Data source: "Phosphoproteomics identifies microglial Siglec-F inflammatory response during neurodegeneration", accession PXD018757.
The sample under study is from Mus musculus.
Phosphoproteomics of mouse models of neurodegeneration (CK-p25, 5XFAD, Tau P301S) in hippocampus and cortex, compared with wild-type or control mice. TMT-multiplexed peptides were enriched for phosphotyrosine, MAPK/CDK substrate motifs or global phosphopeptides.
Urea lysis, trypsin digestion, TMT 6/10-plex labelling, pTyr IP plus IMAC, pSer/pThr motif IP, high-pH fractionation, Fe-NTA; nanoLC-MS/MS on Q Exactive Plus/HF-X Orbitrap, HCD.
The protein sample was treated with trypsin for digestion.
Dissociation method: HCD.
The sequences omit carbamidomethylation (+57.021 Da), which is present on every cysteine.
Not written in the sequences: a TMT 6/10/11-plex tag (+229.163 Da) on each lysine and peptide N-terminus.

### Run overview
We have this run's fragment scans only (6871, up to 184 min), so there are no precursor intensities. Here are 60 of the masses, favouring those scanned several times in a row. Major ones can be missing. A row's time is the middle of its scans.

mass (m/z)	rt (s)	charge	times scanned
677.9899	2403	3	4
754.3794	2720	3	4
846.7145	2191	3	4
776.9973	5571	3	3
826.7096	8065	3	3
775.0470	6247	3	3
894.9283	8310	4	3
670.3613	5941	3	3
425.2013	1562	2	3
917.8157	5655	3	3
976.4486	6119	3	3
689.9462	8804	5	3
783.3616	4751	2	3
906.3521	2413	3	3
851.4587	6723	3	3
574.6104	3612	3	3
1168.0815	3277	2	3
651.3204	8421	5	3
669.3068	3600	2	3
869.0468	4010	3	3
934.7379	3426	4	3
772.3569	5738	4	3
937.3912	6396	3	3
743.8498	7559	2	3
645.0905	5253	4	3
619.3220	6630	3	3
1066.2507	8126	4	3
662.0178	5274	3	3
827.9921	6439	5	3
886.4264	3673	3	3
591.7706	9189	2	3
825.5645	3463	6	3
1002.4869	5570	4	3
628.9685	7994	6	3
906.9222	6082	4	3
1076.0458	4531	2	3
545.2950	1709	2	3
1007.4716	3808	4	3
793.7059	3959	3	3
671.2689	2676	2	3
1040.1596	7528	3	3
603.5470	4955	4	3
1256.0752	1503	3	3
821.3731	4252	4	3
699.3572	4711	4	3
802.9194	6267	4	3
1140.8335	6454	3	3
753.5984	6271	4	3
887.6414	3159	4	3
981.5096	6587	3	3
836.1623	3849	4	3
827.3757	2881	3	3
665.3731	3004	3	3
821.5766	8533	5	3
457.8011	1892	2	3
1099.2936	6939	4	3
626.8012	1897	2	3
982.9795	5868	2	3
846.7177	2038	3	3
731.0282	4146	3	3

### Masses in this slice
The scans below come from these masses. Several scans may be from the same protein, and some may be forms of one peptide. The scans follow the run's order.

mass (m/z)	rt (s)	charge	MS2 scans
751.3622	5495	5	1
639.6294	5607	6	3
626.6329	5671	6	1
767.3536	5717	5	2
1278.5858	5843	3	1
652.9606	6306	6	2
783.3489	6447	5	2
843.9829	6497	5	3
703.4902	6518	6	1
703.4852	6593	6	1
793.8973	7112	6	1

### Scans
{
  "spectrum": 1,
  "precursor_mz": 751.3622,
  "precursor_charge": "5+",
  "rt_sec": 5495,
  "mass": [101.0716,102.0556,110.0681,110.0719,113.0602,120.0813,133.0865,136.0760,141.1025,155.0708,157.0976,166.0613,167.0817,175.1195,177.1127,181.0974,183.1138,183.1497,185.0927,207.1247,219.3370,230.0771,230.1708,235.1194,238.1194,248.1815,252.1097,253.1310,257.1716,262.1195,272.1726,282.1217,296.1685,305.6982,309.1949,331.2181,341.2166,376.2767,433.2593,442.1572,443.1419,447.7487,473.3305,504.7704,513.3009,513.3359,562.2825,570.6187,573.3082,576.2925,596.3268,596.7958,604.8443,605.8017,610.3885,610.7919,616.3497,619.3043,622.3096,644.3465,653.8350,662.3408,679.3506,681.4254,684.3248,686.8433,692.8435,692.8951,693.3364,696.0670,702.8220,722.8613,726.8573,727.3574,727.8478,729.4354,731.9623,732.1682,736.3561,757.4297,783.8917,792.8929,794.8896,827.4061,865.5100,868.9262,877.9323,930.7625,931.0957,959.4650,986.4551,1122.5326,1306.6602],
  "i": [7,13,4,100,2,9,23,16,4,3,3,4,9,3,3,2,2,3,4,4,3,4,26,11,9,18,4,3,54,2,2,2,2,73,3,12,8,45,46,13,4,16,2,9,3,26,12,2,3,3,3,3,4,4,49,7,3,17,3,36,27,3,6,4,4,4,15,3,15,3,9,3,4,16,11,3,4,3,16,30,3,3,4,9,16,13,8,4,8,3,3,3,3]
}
Call: TPSELHNDNFSLS[Phospho]TIAEGSHPNDDPSAPHK (0.55) / TPSELHNDNFS[Phospho]LSTIAEGSHPNDDPSAPHK (0.35) / TPSELHNDNFSLST[Phospho]IAEGSHPNDDPSAPHK (0.05)
The doubt is over which residue is modified.
Explained peaks (top candidate): 102.0556 = immonium E, 110.0719 = immonium H, 120.0813 = immonium F, 157.0976 = internal-PS-CO, 167.0817 = internal-PS-H2O, 185.0927 = internal-PS, 207.1247 = internal-HP-CO, 230.0771 = internal-ND, 230.1708 = tag ion, 235.1194 = internal-HP, 252.1097 = internal-HN, 257.1716 = y2(2+), 262.1195 = internal-NF, 282.1217 = internal-GSH, 305.6982 = y3(2+), 331.2181 = b1, 341.2166 = y4(2+), 376.2767 = y1, 433.2593 = y6(2+), 442.1572 = internal-PNDD, 447.7487 = b6(2+), 504.7704 = b7(2+), 513.3359 = y2, 562.2825 = b8(2+), 596.7958 = y9-NH3(2+), 610.3885 = y3, 610.7919 = b9-NH3(2+), 616.3497 = a4, 619.3043 = b9(2+), 644.3465 = b4, 653.8350 = y10(2+), 681.4254 = y4, 684.3248 = b10-NH3(2+), 692.8435 = b10(2+), 727.3574 = b11-H2O(2+), 727.8478 = b11-NH3(2+), 729.4354 = a5, 736.3561 = b11(2+), 757.4297 = b5, 783.8917 = b12-H2O(2+), 792.8929 = b12(2+), 827.4061 = b13-H3PO4(2+), 865.5100 = y6, 877.9323 = b14-H3PO4(2+), 1306.6602 = y10

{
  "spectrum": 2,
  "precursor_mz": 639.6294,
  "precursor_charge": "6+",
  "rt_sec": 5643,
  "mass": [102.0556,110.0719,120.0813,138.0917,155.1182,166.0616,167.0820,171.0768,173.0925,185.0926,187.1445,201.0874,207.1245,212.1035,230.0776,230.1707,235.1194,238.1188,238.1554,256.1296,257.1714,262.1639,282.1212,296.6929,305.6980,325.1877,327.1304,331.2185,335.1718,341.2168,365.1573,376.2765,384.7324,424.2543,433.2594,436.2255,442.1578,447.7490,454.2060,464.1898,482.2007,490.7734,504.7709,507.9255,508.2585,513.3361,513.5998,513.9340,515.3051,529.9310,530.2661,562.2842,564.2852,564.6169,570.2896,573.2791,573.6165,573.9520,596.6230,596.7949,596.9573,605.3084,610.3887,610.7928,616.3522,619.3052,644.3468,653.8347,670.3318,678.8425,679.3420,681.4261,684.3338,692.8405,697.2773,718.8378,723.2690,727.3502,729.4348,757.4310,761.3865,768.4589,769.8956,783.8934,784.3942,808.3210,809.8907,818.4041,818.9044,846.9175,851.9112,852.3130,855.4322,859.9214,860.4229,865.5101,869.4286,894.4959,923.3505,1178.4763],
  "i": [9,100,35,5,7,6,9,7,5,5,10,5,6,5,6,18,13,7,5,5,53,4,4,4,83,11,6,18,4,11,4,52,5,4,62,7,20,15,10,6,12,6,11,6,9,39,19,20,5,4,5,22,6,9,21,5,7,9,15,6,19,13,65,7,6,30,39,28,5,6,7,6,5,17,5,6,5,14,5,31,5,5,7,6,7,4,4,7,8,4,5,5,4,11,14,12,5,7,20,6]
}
Call: TPSELHNDNFS[Phospho]LSTIAEGS[Phospho]HPNDDPSAPHK (0.35) / TPSELHNDNFS[Phospho]LS[Phospho]TIAEGSHPNDDPSAPHK (0.30) / TPSELHNDNFS[Phospho]LST[Phospho]IAEGSHPNDDPSAPHK (0.30)
The doubt is over which residue is modified.
Explained peaks (top candidate): 102.0556 = immonium E, 110.0719 = immonium H, 120.0813 = immonium F, 167.0820 = internal-PS-H2O, 173.0925 = internal-AE-CO, 185.0926 = internal-PS, 201.0874 = internal-AE, 207.1245 = internal-HP-CO, 212.1035 = internal-PN, 230.0776 = internal-ND, 230.1707 = tag ion, 235.1194 = internal-HP, 238.1188 = internal-PSA-H2O, 256.1296 = internal-PSA, 257.1714 = y2(2+), 305.6980 = y3(2+), 327.1304 = internal-PND, 331.2185 = b1, 341.2168 = y4(2+), 376.2765 = y1, 384.7324 = y5(2+), 424.2543 = y6-H2O(2+), 433.2594 = y6(2+), 436.2255 = y10(3+), 442.1578 = internal-PNDD, 447.7490 = b6(2+), 464.1898 = internal-HPND, 490.7734 = y7(2+), 504.7709 = b7(2+), 513.3361 = y2, 515.3051 = b3, 562.2842 = b8(2+), 596.7949 = y9-NH3(2+), 605.3084 = y9(2+), 610.3887 = y3, 610.7928 = b9-NH3(2+), 616.3522 = a4, 619.3052 = b9(2+), 644.3468 = b4, 653.8347 = y10(2+), 681.4261 = y4, 692.8405 = b10(2+), 727.3502 = b11-H3PO4(2+), 729.4348 = a5, 757.4310 = b5, 768.4589 = y5, 783.8934 = b12-H3PO4(2+), 784.3942 = b12-H3PO4(2+)+i, 865.5101 = y6, 894.4959 = b6

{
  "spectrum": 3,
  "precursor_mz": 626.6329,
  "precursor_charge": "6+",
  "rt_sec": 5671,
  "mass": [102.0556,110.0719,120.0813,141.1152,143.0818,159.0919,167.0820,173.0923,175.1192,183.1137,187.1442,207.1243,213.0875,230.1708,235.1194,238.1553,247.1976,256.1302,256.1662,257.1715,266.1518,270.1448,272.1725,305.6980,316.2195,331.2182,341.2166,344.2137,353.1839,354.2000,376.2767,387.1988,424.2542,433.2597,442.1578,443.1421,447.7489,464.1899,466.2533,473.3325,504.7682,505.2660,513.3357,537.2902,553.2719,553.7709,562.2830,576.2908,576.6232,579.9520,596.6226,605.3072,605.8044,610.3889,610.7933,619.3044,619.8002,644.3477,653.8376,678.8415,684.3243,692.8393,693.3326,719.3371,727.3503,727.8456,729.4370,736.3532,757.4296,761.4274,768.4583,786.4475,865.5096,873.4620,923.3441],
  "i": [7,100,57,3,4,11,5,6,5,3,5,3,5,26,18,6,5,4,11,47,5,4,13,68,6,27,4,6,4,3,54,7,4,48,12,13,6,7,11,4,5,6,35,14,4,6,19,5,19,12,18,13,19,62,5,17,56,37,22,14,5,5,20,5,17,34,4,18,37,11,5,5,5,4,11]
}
Call: TPSELHNDNFS[Phospho]LSTIAEGSHPNDDPSAPHK picked at isotope +2 (0.35) / TPSELHNDNFSLS[Phospho]TIAEGSHPNDDPSAPHK picked at isotope +2 (0.25) / TPSELHNDNFSLST[Phospho]IAEGSHPNDDPSAPHK picked at isotope +2 (0.20) / TPSELHNDNFSLSTIAEGS[Phospho]HPNDDPSAPHK picked at isotope +2 (0.15)
The doubt is over which residue is modified.
Explained peaks (top candidate): 102.0556 = immonium E, 110.0719 = immonium H, 120.0813 = immonium F, 207.1243 = internal-HP-CO, 213.0875 = internal-DP, 230.1708 = tag ion, 235.1194 = internal-HP, 256.1302 = internal-PSA, 257.1715 = y2(2+), 305.6980 = y3(2+), 331.2182 = b1, 341.2166 = y4(2+), 353.1839 = internal-PSAP, 376.2767 = y1, 424.2542 = y6-H2O(2+), 433.2597 = y6(2+), 442.1578 = internal-PNDD, 447.7489 = b6(2+), 464.1899 = internal-HPND, 504.7682 = b7(2+), 505.2660 = b7(2+)+i, 513.3357 = y2, 553.7709 = b8-NH3(2+), 562.2830 = b8(2+), 596.6226 = y15(3+), 605.3072 = y9(2+), 605.8044 = y9(2+)+i, 610.3889 = y3, 610.7933 = b9-NH3(2+), 619.3044 = b9(2+), 619.8002 = b9(2+)+i, 644.3477 = b4, 653.8376 = y10(2+), 684.3243 = b10-NH3(2+), 692.8393 = b10(2+), 727.3503 = b11-H3PO4(2+), 727.8456 = b11-H3PO4(2+)+i, 729.4370 = a5, 757.4296 = b5, 768.4583 = y5, 865.5096 = y6

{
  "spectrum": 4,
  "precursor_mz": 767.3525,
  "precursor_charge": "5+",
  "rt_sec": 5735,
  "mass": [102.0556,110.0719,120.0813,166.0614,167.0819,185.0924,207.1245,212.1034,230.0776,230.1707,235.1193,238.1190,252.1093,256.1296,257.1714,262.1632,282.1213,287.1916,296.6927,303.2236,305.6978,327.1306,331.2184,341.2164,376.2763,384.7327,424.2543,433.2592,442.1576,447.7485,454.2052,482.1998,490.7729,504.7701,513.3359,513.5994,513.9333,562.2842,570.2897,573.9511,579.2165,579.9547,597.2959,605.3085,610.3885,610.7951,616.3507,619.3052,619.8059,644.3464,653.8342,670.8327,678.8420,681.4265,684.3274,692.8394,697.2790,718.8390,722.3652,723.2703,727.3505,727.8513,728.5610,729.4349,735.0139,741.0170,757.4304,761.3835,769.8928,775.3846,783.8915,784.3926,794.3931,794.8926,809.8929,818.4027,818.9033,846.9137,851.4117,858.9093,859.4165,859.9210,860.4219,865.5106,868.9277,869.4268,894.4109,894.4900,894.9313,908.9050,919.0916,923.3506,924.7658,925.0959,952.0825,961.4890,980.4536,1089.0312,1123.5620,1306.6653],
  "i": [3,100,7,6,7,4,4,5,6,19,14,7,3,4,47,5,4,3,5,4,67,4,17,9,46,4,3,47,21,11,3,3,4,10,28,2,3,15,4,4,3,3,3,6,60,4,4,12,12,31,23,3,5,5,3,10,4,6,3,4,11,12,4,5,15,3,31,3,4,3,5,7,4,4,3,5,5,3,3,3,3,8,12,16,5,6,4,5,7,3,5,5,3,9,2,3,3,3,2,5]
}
Call: TPSELHNDNFS[Phospho]LS[Phospho]TIAEGSHPNDDPSAPHK (0.50) / TPSELHNDNFS[Phospho]LST[Phospho]IAEGSHPNDDPSAPHK (0.45)
The doubt is over which residue is modified.
Explained peaks (top candidate): 102.0556 = immonium E, 110.0719 = immonium H, 120.0813 = immonium F, 167.0819 = internal-PS-H2O, 185.0924 = internal-PS, 207.1245 = internal-HP-CO, 212.1034 = internal-PN, 230.0776 = internal-ND, 230.1707 = tag ion, 235.1193 = internal-HP, 238.1190 = internal-PSA-H2O, 252.1093 = internal-HN, 256.1296 = internal-PSA, 257.1714 = y2(2+), 282.1213 = internal-GSH, 303.2236 = a1, 305.6978 = y3(2+), 327.1306 = internal-PND, 331.2184 = b1, 341.2164 = y4(2+), 376.2763 = y1, 384.7327 = y5(2+), 424.2543 = y6-H2O(2+), 433.2592 = y6(2+), 442.1576 = internal-PNDD, 447.7485 = b6(2+), 490.7729 = y7(2+), 504.7701 = b7(2+), 513.3359 = y2, 562.2842 = b8(2+), 605.3085 = y9(2+), 610.3885 = y3, 610.7951 = b9-NH3(2+), 616.3507 = a4, 619.3052 = b9(2+), 619.8059 = b9(2+)+i, 644.3464 = b4, 653.8342 = y10(2+), 681.4265 = y4, 684.3274 = b10-NH3(2+), 692.8394 = b10(2+), 722.3652 = y11(2+), 727.3505 = b11-H3PO4(2+), 727.8513 = b11-H3PO4(2+)+i, 729.4349 = a5, 757.4304 = b5, 783.8915 = b12-H3PO4(2+), 784.3926 = b12-H3PO4(2+)+i, 794.3931 = y13(2+), 794.8926 = y13(2+)+i, 858.9093 = y14(2+), 859.4165 = y14(2+)+i, 865.5106 = y6, 894.4900 = b6, 1123.5620 = b8, 1306.6653 = y10

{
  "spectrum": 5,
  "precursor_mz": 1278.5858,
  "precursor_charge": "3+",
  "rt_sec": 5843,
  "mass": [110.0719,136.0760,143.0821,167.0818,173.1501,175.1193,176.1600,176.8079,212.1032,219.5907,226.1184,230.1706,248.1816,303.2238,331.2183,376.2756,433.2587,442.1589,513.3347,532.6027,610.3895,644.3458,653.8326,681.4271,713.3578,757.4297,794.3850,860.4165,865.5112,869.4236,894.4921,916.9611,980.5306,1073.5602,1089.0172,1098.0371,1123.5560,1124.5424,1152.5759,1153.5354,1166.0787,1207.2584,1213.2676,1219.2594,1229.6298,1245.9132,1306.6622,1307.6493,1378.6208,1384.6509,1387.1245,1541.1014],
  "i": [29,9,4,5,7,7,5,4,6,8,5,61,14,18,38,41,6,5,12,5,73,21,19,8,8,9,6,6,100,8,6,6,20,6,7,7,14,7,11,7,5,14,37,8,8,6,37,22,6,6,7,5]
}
Call: TPSELHNDNFS[Phospho]LS[Phospho]TIAEGSHPNDDPSAPHK picked at isotope +1 (0.25) / TPSELHNDNFS[Phospho]LST[Phospho]IAEGSHPNDDPSAPHK picked at isotope +1 (0.15) / TPSELHNDNFS[Phospho]LSTIAEGS[Phospho]HPNDDPSAPHK picked at isotope +1 (0.15) / TPSELHNDNFSLS[Phospho]T[Phospho]IAEGSHPNDDPSAPHK picked at isotope +1 (0.15)
The doubt is over which residue is modified.
Explained peaks (top candidate): 110.0719 = immonium H, 212.1032 = internal-PN, 230.1706 = tag ion, 303.2238 = a1, 331.2183 = b1, 376.2756 = y1, 433.2587 = y6(2+), 442.1589 = internal-PNDD, 513.3347 = y2, 610.3895 = y3, 644.3458 = b4, 653.8326 = y10(2+), 681.4271 = y4, 713.3578 = y11-H2O(2+), 757.4297 = b5, 794.3850 = y13(2+), 865.5112 = y6, 894.4921 = b6, 980.5306 = y7, 1123.5560 = b8, 1306.6622 = y10

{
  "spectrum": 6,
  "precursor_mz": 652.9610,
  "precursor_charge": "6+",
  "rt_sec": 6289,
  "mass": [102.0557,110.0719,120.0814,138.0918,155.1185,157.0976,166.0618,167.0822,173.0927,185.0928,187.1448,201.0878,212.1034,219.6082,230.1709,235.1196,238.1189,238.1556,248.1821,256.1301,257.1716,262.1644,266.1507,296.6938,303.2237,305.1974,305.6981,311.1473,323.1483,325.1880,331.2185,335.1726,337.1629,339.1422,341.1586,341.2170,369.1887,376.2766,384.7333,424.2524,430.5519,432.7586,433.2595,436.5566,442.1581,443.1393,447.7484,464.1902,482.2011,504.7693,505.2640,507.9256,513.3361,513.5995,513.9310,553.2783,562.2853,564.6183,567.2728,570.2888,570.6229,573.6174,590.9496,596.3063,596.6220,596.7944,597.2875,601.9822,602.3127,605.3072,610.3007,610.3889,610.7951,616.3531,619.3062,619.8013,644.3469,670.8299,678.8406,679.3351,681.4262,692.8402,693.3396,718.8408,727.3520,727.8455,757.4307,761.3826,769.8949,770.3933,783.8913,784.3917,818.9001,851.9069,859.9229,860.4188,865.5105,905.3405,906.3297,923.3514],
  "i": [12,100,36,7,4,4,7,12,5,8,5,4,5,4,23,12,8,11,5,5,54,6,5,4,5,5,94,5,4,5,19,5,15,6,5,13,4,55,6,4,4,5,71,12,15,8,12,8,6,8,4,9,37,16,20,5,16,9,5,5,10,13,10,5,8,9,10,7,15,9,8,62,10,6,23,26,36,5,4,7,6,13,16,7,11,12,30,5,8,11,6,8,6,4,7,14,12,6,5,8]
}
Call: TPSELHNDNFS[Phospho]LS[Phospho]TIAEGS[Phospho]HPNDDPSAPHK (0.35) / TPSELHNDNFS[Phospho]LST[Phospho]IAEGS[Phospho]HPNDDPSAPHK (0.30) / TPSELHNDNFS[Phospho]LS[Phospho]T[Phospho]IAEGSHPNDDPSAPHK (0.25)
The doubt is over which residue is modified.
Explained peaks (top candidate): 102.0557 = immonium E, 110.0719 = immonium H, 120.0814 = immonium F, 157.0976 = internal-PS-CO, 167.0822 = internal-PS-H2O, 173.0927 = internal-AE-CO, 185.0928 = internal-PS, 201.0878 = internal-AE, 212.1034 = internal-PN, 230.1709 = tag ion, 235.1196 = internal-HP, 238.1189 = internal-PSA-H2O, 256.1301 = internal-PSA, 257.1716 = y2(2+), 303.2237 = a1, 305.6981 = y3(2+), 331.2185 = b1, 341.2170 = y4(2+), 376.2766 = y1, 384.7333 = y5(2+), 424.2524 = y6-H2O(2+), 433.2595 = y6(2+), 442.1581 = internal-PNDD, 447.7484 = b6(2+), 464.1902 = internal-HPND, 504.7693 = b7(2+), 513.3361 = y2, 553.2783 = b8-H2O(2+), 562.2853 = b8(2+), 596.3063 = y9-H2O(2+), 596.7944 = y9-NH3(2+), 605.3072 = y9(2+), 610.3007 = b9-H2O(2+), 610.3889 = y3, 610.7951 = b9-NH3(2+), 616.3531 = a4, 619.3062 = b9(2+), 644.3469 = b4, 681.4262 = y4, 692.8402 = b10(2+), 693.3396 = b10(2+)+i, 727.3520 = b11-H3PO4(2+), 757.4307 = b5, 783.8913 = b12-H3PO4(2+), 784.3917 = b12-H3PO4(2+)+i, 865.5105 = y6

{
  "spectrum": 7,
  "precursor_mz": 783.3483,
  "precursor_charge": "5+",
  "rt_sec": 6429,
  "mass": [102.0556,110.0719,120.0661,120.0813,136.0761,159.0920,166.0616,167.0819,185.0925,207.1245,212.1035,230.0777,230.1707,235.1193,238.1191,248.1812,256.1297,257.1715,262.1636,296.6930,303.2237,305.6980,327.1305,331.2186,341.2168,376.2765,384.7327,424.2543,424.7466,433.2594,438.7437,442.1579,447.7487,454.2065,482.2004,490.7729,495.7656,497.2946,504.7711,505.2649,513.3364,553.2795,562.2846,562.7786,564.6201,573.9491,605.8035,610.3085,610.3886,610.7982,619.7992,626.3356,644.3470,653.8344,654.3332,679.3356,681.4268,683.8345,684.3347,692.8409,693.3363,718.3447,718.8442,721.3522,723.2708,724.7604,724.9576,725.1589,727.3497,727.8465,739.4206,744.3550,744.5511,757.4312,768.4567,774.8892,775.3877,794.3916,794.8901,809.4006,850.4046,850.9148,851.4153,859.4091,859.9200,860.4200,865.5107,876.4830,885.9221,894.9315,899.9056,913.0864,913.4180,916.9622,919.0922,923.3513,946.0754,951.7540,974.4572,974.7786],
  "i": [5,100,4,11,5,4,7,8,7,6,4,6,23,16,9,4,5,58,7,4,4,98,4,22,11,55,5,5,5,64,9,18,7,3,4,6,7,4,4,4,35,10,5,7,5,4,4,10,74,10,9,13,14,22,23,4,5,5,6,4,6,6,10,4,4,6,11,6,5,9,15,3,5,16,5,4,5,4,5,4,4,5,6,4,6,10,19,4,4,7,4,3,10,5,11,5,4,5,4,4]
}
Call: TPSELHNDNFS[Phospho]LS[Phospho]T[Phospho]IAEGSHPNDDPSAPHK (0.20) / TPSELHNDNFS[Phospho]LS[Phospho]TIAEGS[Phospho]HPNDDPSAPHK (0.10) / TPSELHNDNFS[Phospho]LST[Phospho]IAEGS[Phospho]HPNDDPSAPHK (0.10) / TPS[Phospho]ELHNDNFSLS[Phospho]T[Phospho]IAEGSHPNDDPSAPHK (0.05)
The doubt is over which residue is modified.
Explained peaks (top candidate): 102.0556 = immonium E, 110.0719 = immonium H, 120.0813 = immonium F, 167.0819 = internal-PS-H2O, 185.0925 = internal-PS, 207.1245 = internal-HP-CO, 212.1035 = internal-PN, 230.0777 = internal-ND, 230.1707 = tag ion, 235.1193 = internal-HP, 238.1191 = internal-PSA-H2O, 256.1297 = internal-PSA, 257.1715 = y2(2+), 303.2237 = a1, 305.6980 = y3(2+), 327.1305 = internal-PND, 331.2186 = b1, 341.2168 = y4(2+), 376.2765 = y1, 384.7327 = y5(2+), 424.2543 = y6-H2O(2+), 424.7466 = y6-NH3(2+), 433.2594 = y6(2+), 438.7437 = b6-H2O(2+), 442.1579 = internal-PNDD, 447.7487 = b6(2+), 490.7729 = y7(2+), 495.7656 = b7-H2O(2+), 497.2946 = b3-H2O, 504.7711 = b7(2+), 513.3364 = y2, 553.2795 = b8-H2O(2+), 562.2846 = b8(2+), 610.3886 = y3, 610.7982 = b9-NH3(2+), 626.3356 = b4-H2O, 644.3470 = b4, 653.8344 = y10(2+), 654.3332 = y10(2+)+i, 681.4268 = y4, 683.8345 = b10-H2O(2+), 684.3347 = b10-H2O(2+)+i, 692.8409 = b10(2+), 693.3363 = b10(2+)+i, 727.3497 = b11-H3PO4(2+), 727.8465 = b11-H3PO4(2+)+i, 739.4206 = b5-H2O, 757.4312 = b5, 768.4567 = y5, 794.3916 = y13(2+), 794.8901 = y13(2+)+i, 850.4046 = y14-NH3(2+), 865.5107 = y6, 876.4830 = b6-H2O, 885.9221 = y15-NH3(2+)

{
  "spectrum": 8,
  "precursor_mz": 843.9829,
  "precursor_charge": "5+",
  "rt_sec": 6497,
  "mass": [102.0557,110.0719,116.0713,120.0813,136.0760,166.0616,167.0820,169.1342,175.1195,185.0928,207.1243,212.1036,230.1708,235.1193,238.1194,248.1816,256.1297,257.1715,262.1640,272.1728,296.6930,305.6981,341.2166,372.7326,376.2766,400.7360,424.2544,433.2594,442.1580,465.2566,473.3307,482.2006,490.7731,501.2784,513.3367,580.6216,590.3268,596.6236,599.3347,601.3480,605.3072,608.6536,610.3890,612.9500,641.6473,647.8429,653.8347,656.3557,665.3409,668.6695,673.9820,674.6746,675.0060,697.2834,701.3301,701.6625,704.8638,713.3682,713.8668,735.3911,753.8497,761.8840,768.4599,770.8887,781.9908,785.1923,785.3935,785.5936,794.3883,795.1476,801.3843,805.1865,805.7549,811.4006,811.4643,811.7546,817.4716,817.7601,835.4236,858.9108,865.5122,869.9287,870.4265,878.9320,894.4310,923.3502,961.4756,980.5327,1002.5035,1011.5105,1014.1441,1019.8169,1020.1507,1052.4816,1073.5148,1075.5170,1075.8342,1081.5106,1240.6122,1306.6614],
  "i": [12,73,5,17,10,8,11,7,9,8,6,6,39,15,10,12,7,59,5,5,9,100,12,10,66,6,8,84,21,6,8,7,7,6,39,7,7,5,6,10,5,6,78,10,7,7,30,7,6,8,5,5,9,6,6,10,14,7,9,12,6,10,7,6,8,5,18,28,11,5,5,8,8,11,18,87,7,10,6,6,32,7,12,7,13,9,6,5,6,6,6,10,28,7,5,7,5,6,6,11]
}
Call: FRT[Phospho]PSELHNDNFSLS[Phospho]T[Phospho]IAEGSHPNDDPSAPHK (0.40) / FRTPS[Phospho]ELHNDNFSLS[Phospho]T[Phospho]IAEGSHPNDDPSAPHK (0.25) / FRT[Phospho]PSELHNDNFS[Phospho]LS[Phospho]TIAEGSHPNDDPSAPHK (0.10) / FRTPS[Phospho]ELHNDNFS[Phospho]LS[Phospho]TIAEGSHPNDDPSAPHK (0.05)
The doubt is over which residue is modified.
Explained peaks (top candidate): 102.0557 = immonium E, 110.0719 = immonium H, 120.0813 = immonium F, 167.0820 = internal-PS-H2O, 185.0928 = internal-PS, 207.1243 = internal-HP-CO, 212.1036 = internal-PN, 230.1708 = tag ion, 235.1193 = internal-HP, 238.1194 = internal-PSA-H2O, 256.1297 = internal-PSA, 257.1715 = y2(2+), 305.6981 = y3(2+), 341.2166 = y4(2+), 376.2766 = y1, 400.7360 = b5-H3PO4(2+), 424.2544 = y6-H2O(2+), 433.2594 = y6(2+), 442.1580 = internal-PNDD, 465.2566 = b6-H3PO4(2+), 490.7731 = y7(2+), 513.3367 = y2, 590.3268 = b8-H3PO4(2+), 596.6236 = y15(3+), 605.3072 = y9(2+), 610.3890 = y3, 653.8347 = y10(2+), 704.8638 = b10-H3PO4(2+), 753.8497 = b10(2+), 761.8840 = b11-H3PO4(2+), 768.4599 = y5, 785.3935 = y13-H2O(2+), 794.3883 = y13(2+), 811.4006 = b4, 835.4236 = b12-H3PO4(2+), 858.9108 = y14(2+), 865.5122 = y6, 878.9320 = b13-H3PO4(2+), 894.4310 = y15(2+), 980.5327 = y7, 1306.6614 = y10

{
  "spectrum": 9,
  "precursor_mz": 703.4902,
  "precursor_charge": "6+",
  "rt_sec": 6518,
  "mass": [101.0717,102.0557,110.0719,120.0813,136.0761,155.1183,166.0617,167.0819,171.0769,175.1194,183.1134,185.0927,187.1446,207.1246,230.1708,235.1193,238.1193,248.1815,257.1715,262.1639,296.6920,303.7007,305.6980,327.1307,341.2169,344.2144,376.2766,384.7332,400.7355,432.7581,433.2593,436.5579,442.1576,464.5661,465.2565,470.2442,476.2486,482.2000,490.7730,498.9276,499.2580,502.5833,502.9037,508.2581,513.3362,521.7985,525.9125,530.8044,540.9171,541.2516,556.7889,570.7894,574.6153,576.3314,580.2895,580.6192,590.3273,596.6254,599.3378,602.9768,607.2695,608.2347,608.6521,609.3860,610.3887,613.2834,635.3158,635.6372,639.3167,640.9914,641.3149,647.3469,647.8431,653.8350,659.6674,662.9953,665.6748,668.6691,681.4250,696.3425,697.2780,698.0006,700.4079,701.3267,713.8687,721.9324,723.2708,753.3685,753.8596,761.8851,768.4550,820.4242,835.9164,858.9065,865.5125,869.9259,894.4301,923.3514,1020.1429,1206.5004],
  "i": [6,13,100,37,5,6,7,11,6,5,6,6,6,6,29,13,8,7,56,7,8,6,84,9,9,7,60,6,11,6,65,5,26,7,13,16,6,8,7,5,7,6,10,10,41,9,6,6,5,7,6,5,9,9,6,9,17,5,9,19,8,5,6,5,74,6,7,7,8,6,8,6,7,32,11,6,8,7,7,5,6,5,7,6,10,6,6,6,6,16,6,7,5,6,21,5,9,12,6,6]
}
Call: no peptide assigned

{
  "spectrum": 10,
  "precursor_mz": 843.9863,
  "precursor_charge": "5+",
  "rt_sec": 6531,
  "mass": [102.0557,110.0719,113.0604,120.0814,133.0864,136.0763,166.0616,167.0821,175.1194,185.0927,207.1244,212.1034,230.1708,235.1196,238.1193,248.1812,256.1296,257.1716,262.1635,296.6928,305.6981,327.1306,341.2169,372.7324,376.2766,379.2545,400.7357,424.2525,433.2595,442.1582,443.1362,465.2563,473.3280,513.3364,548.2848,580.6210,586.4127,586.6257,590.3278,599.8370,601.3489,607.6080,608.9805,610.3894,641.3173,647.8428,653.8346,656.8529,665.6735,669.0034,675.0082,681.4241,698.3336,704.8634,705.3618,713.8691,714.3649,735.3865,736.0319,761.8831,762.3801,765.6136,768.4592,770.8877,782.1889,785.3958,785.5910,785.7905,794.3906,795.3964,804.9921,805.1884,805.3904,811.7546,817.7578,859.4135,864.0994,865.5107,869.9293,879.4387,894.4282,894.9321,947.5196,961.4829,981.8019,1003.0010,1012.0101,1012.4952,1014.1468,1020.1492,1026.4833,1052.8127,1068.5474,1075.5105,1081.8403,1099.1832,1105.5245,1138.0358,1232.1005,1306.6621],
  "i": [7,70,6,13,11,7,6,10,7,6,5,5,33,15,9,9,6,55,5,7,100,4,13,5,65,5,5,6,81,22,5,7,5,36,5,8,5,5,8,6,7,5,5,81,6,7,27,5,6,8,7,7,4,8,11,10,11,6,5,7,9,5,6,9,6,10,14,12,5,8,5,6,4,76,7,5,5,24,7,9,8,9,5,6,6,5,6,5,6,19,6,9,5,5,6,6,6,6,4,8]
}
Call: FRT[Phospho]PSELHNDNFS[Phospho]LS[Phospho]TIAEGSHPNDDPSAPHK (0.25) / FRT[Phospho]PSELHNDNFSLS[Phospho]T[Phospho]IAEGSHPNDDPSAPHK (0.15) / FRT[Phospho]PSELHNDNFS[Phospho]LST[Phospho]IAEGSHPNDDPSAPHK (0.15) / FRTPS[Phospho]ELHNDNFS[Phospho]LS[Phospho]TIAEGSHPNDDPSAPHK (0.10)
The doubt is over which residue is modified.
Explained peaks (top candidate): 102.0557 = immonium E, 110.0719 = immonium H, 120.0814 = immonium F, 167.0821 = internal-PS-H2O, 185.0927 = internal-PS, 207.1244 = internal-HP-CO, 212.1034 = internal-PN, 230.1708 = tag ion, 235.1196 = internal-HP, 238.1193 = internal-PSA-H2O, 256.1296 = internal-PSA, 257.1716 = y2(2+), 305.6981 = y3(2+), 327.1306 = internal-PND, 341.2169 = y4(2+), 376.2766 = y1, 400.7357 = b5-H3PO4(2+), 424.2525 = y6-H2O(2+), 433.2595 = y6(2+), 442.1582 = internal-PNDD, 465.2563 = b6-H3PO4(2+), 513.3364 = y2, 548.2848 = y8(2+), 590.3278 = b8-H3PO4(2+), 610.3894 = y3, 653.8346 = y10(2+), 681.4241 = y4, 704.8634 = b10-H3PO4(2+), 705.3618 = b10-H3PO4(2+)+i, 761.8831 = b11-H3PO4(2+), 762.3801 = b11-H3PO4(2+)+i, 768.4592 = y5, 794.3906 = y13(2+), 865.5107 = y6, 894.4282 = y15(2+), 894.9321 = y15(2+)+i, 1306.6621 = y10

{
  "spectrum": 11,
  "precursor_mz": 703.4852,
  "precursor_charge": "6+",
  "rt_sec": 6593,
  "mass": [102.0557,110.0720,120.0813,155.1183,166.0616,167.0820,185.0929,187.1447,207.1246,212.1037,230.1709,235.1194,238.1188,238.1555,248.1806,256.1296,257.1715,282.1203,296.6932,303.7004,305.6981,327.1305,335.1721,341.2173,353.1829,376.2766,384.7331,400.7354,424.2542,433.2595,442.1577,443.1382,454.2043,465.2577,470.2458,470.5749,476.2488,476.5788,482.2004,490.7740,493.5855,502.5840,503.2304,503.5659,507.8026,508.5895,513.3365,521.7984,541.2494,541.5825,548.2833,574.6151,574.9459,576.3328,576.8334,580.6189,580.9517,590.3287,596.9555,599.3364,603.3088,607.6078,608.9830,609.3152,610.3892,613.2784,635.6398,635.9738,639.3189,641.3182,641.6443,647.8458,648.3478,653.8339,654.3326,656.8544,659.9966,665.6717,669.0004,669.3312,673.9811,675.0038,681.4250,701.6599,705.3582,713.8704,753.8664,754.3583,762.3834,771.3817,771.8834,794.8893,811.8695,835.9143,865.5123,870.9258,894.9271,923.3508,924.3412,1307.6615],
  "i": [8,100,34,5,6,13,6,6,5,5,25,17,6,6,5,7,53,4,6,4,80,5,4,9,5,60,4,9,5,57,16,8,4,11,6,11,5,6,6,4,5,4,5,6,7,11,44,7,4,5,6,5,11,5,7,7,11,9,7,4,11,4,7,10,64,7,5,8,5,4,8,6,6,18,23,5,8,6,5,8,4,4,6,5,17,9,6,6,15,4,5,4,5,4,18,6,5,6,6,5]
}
Call: FRT[Phospho]PSELHNDNFS[Phospho]LS[Phospho]TIAEGSHPNDDPSAPHK (0.15) / FRTPS[Phospho]ELHNDNFS[Phospho]LS[Phospho]TIAEGSHPNDDPSAPHK (0.10) / FRT[Phospho]PSELHNDNFSLS[Phospho]T[Phospho]IAEGSHPNDDPSAPHK (0.10) / FRT[Phospho]PSELHNDNFS[Phospho]LST[Phospho]IAEGSHPNDDPSAPHK (0.10)
The doubt is over which residue is modified.
Explained peaks (top candidate): 102.0557 = immonium E, 110.0720 = immonium H, 120.0813 = immonium F, 167.0820 = internal-PS-H2O, 185.0929 = internal-PS, 207.1246 = internal-HP-CO, 212.1037 = internal-PN, 230.1709 = tag ion, 235.1194 = internal-HP, 238.1188 = internal-PSA-H2O, 256.1296 = internal-PSA, 257.1715 = y2(2+), 282.1203 = internal-GSH, 305.6981 = y3(2+), 327.1305 = internal-PND, 341.2173 = y4(2+), 353.1829 = internal-PSAP, 376.2766 = y1, 384.7331 = y5(2+), 400.7354 = b5-H3PO4(2+), 424.2542 = y6-H2O(2+), 433.2595 = y6(2+), 442.1577 = internal-PNDD, 465.2577 = b6-H3PO4(2+), 490.7740 = y7(2+), 513.3365 = y2, 521.7984 = b7-H3PO4(2+), 548.2833 = y8(2+), 590.3287 = b8-H3PO4(2+), 610.3892 = y3, 639.3189 = b8(2+), 653.8339 = y10(2+), 654.3326 = y10(2+)+i, 681.4250 = y4, 865.5123 = y6

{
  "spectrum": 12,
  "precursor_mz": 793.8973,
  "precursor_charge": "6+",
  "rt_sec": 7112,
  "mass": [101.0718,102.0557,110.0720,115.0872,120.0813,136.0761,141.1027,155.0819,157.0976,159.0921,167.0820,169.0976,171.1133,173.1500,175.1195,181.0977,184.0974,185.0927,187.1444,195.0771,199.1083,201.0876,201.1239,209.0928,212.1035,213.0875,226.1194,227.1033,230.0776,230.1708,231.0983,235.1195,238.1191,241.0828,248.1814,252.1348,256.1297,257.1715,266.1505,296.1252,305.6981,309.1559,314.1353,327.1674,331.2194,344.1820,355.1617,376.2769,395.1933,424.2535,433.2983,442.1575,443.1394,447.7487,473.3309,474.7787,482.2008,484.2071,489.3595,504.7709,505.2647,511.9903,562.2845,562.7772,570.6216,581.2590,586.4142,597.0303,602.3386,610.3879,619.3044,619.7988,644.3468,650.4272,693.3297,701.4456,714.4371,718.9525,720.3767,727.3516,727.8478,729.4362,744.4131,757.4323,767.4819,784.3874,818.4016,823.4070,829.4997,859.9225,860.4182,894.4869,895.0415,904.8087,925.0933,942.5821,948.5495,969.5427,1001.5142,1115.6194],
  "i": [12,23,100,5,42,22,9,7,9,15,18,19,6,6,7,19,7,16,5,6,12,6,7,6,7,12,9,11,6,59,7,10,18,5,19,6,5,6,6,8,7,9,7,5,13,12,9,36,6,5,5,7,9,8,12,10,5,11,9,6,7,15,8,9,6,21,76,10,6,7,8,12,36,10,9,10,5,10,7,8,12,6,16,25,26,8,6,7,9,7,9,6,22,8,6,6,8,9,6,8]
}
Call: TPSELHNDN[Deamidated]FS[Phospho]LS[Phospho]TIAEGSHPNDDPSAPHKIQDPLK picked at isotope +1 (0.35) / TPSELHN[Deamidated]DNFS[Phospho]LS[Phospho]TIAEGSHPNDDPSAPHKIQDPLK picked at isotope +1 (0.15) / TPSELHNDNFS[Phospho]LS[Phospho]TIAEGSHPNDDPSAPHKIQDPLK picked at isotope +2 (0.10) / TPSELHNDNFS[Phospho]LSTIAEGS[Phospho]HPNDDPSAPHKIQDPLK picked at isotope +2 (0.10)
Explained peaks (top candidate): 101.0718 = immonium Q, 102.0557 = immonium E, 110.0720 = immonium H, 120.0813 = immonium F, 141.1027 = internal-AP-CO, 157.0976 = internal-PS-CO, 167.0820 = internal-PS-H2O, 169.0976 = internal-AP, 185.0927 = internal-PS, 201.0876 = internal-AE, 212.1035 = internal-PN, 213.0875 = internal-DP, 230.0776 = internal-ND, 230.1708 = tag ion, 235.1195 = internal-HP, 238.1191 = internal-PSA-H2O, 256.1297 = internal-PSA, 296.1252 = internal-PSE-H2O, 314.1353 = internal-PSE, 331.2194 = b1, 376.2769 = y1, 442.1575 = internal-PNDD, 447.7487 = b6(2+), 489.3595 = y2, 504.7709 = b7(2+), 511.9903 = y9(3+), 562.2845 = b8(2+), 586.4142 = y3, 597.0303 = y12(3+), 619.7988 = b9(2+), 644.3468 = b4, 650.4272 = y7(2+), 693.3297 = b10(2+), 701.4456 = y4, 714.4371 = internal-KIQD, 718.9525 = y8(2+), 727.8478 = b11-H3PO4(2+), 729.4362 = a5, 757.4323 = b5, 767.4819 = y9(2+), 784.3874 = b12-H3PO4(2+), 829.4997 = y5, 894.4869 = b6, 895.0415 = y12(2+), 942.5821 = y6, 948.5495 = internal-PHKIQD, 1115.6194 = y16(2+)

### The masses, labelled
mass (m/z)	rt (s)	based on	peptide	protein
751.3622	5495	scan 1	TPSELHNDNFSLS[Phospho]TIAEGSHPNDDPSAPHK (site uncertain)	Cspg5
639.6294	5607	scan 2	TPSELHNDNFS[Phospho]LSTIAEGS[Phospho]HPNDDPSAPHK (site uncertain)	Cspg5
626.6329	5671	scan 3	TPSELHNDNFS[Phospho]LSTIAEGSHPNDDPSAPHK picked at isotope +2 (site uncertain)	Cspg5
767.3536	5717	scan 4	TPSELHNDNFS[Phospho]LS[Phospho]TIAEGSHPNDDPSAPHK (site uncertain)	Cspg5
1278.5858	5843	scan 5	TPSELHNDNFS[Phospho]LS[Phospho]TIAEGSHPNDDPSAPHK picked at isotope +1 (only a guess)	Cspg5, if the peptide is right
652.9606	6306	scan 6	TPSELHNDNFS[Phospho]LS[Phospho]TIAEGS[Phospho]HPNDDPSAPHK (site uncertain)	Cspg5
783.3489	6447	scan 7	TPSELHNDNFS[Phospho]LS[Phospho]T[Phospho]IAEGSHPNDDPSAPHK (only a guess)	Cspg5, if the peptide is right
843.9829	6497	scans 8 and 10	FRT[Phospho]PSELHNDNFSLS[Phospho]T[Phospho]IAEGSHPNDDPSAPHK (site uncertain)	Cspg5
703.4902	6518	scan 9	unknown	-
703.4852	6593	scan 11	FRT[Phospho]PSELHNDNFS[Phospho]LS[Phospho]TIAEGSHPNDDPSAPHK (only a guess)	Cspg5, if the peptide is right
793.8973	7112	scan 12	TPSELHNDN[Deamidated]FS[Phospho]LS[Phospho]TIAEGSHPNDDPSAPHKIQDPLK picked at isotope +1 (only a guess)	Cspg5, if the peptide is right

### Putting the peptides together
- Scans 1, 2, 3, 4, 6 and 8: 2 peptides of Isoform 2 of Chondroitin sulfate proteoglycan 5 (Cspg5, Q71M36-2). These scans cover residues 463-494 of its 539 residues. Scans 5, 7, 10, 11 and 12 may belong here too.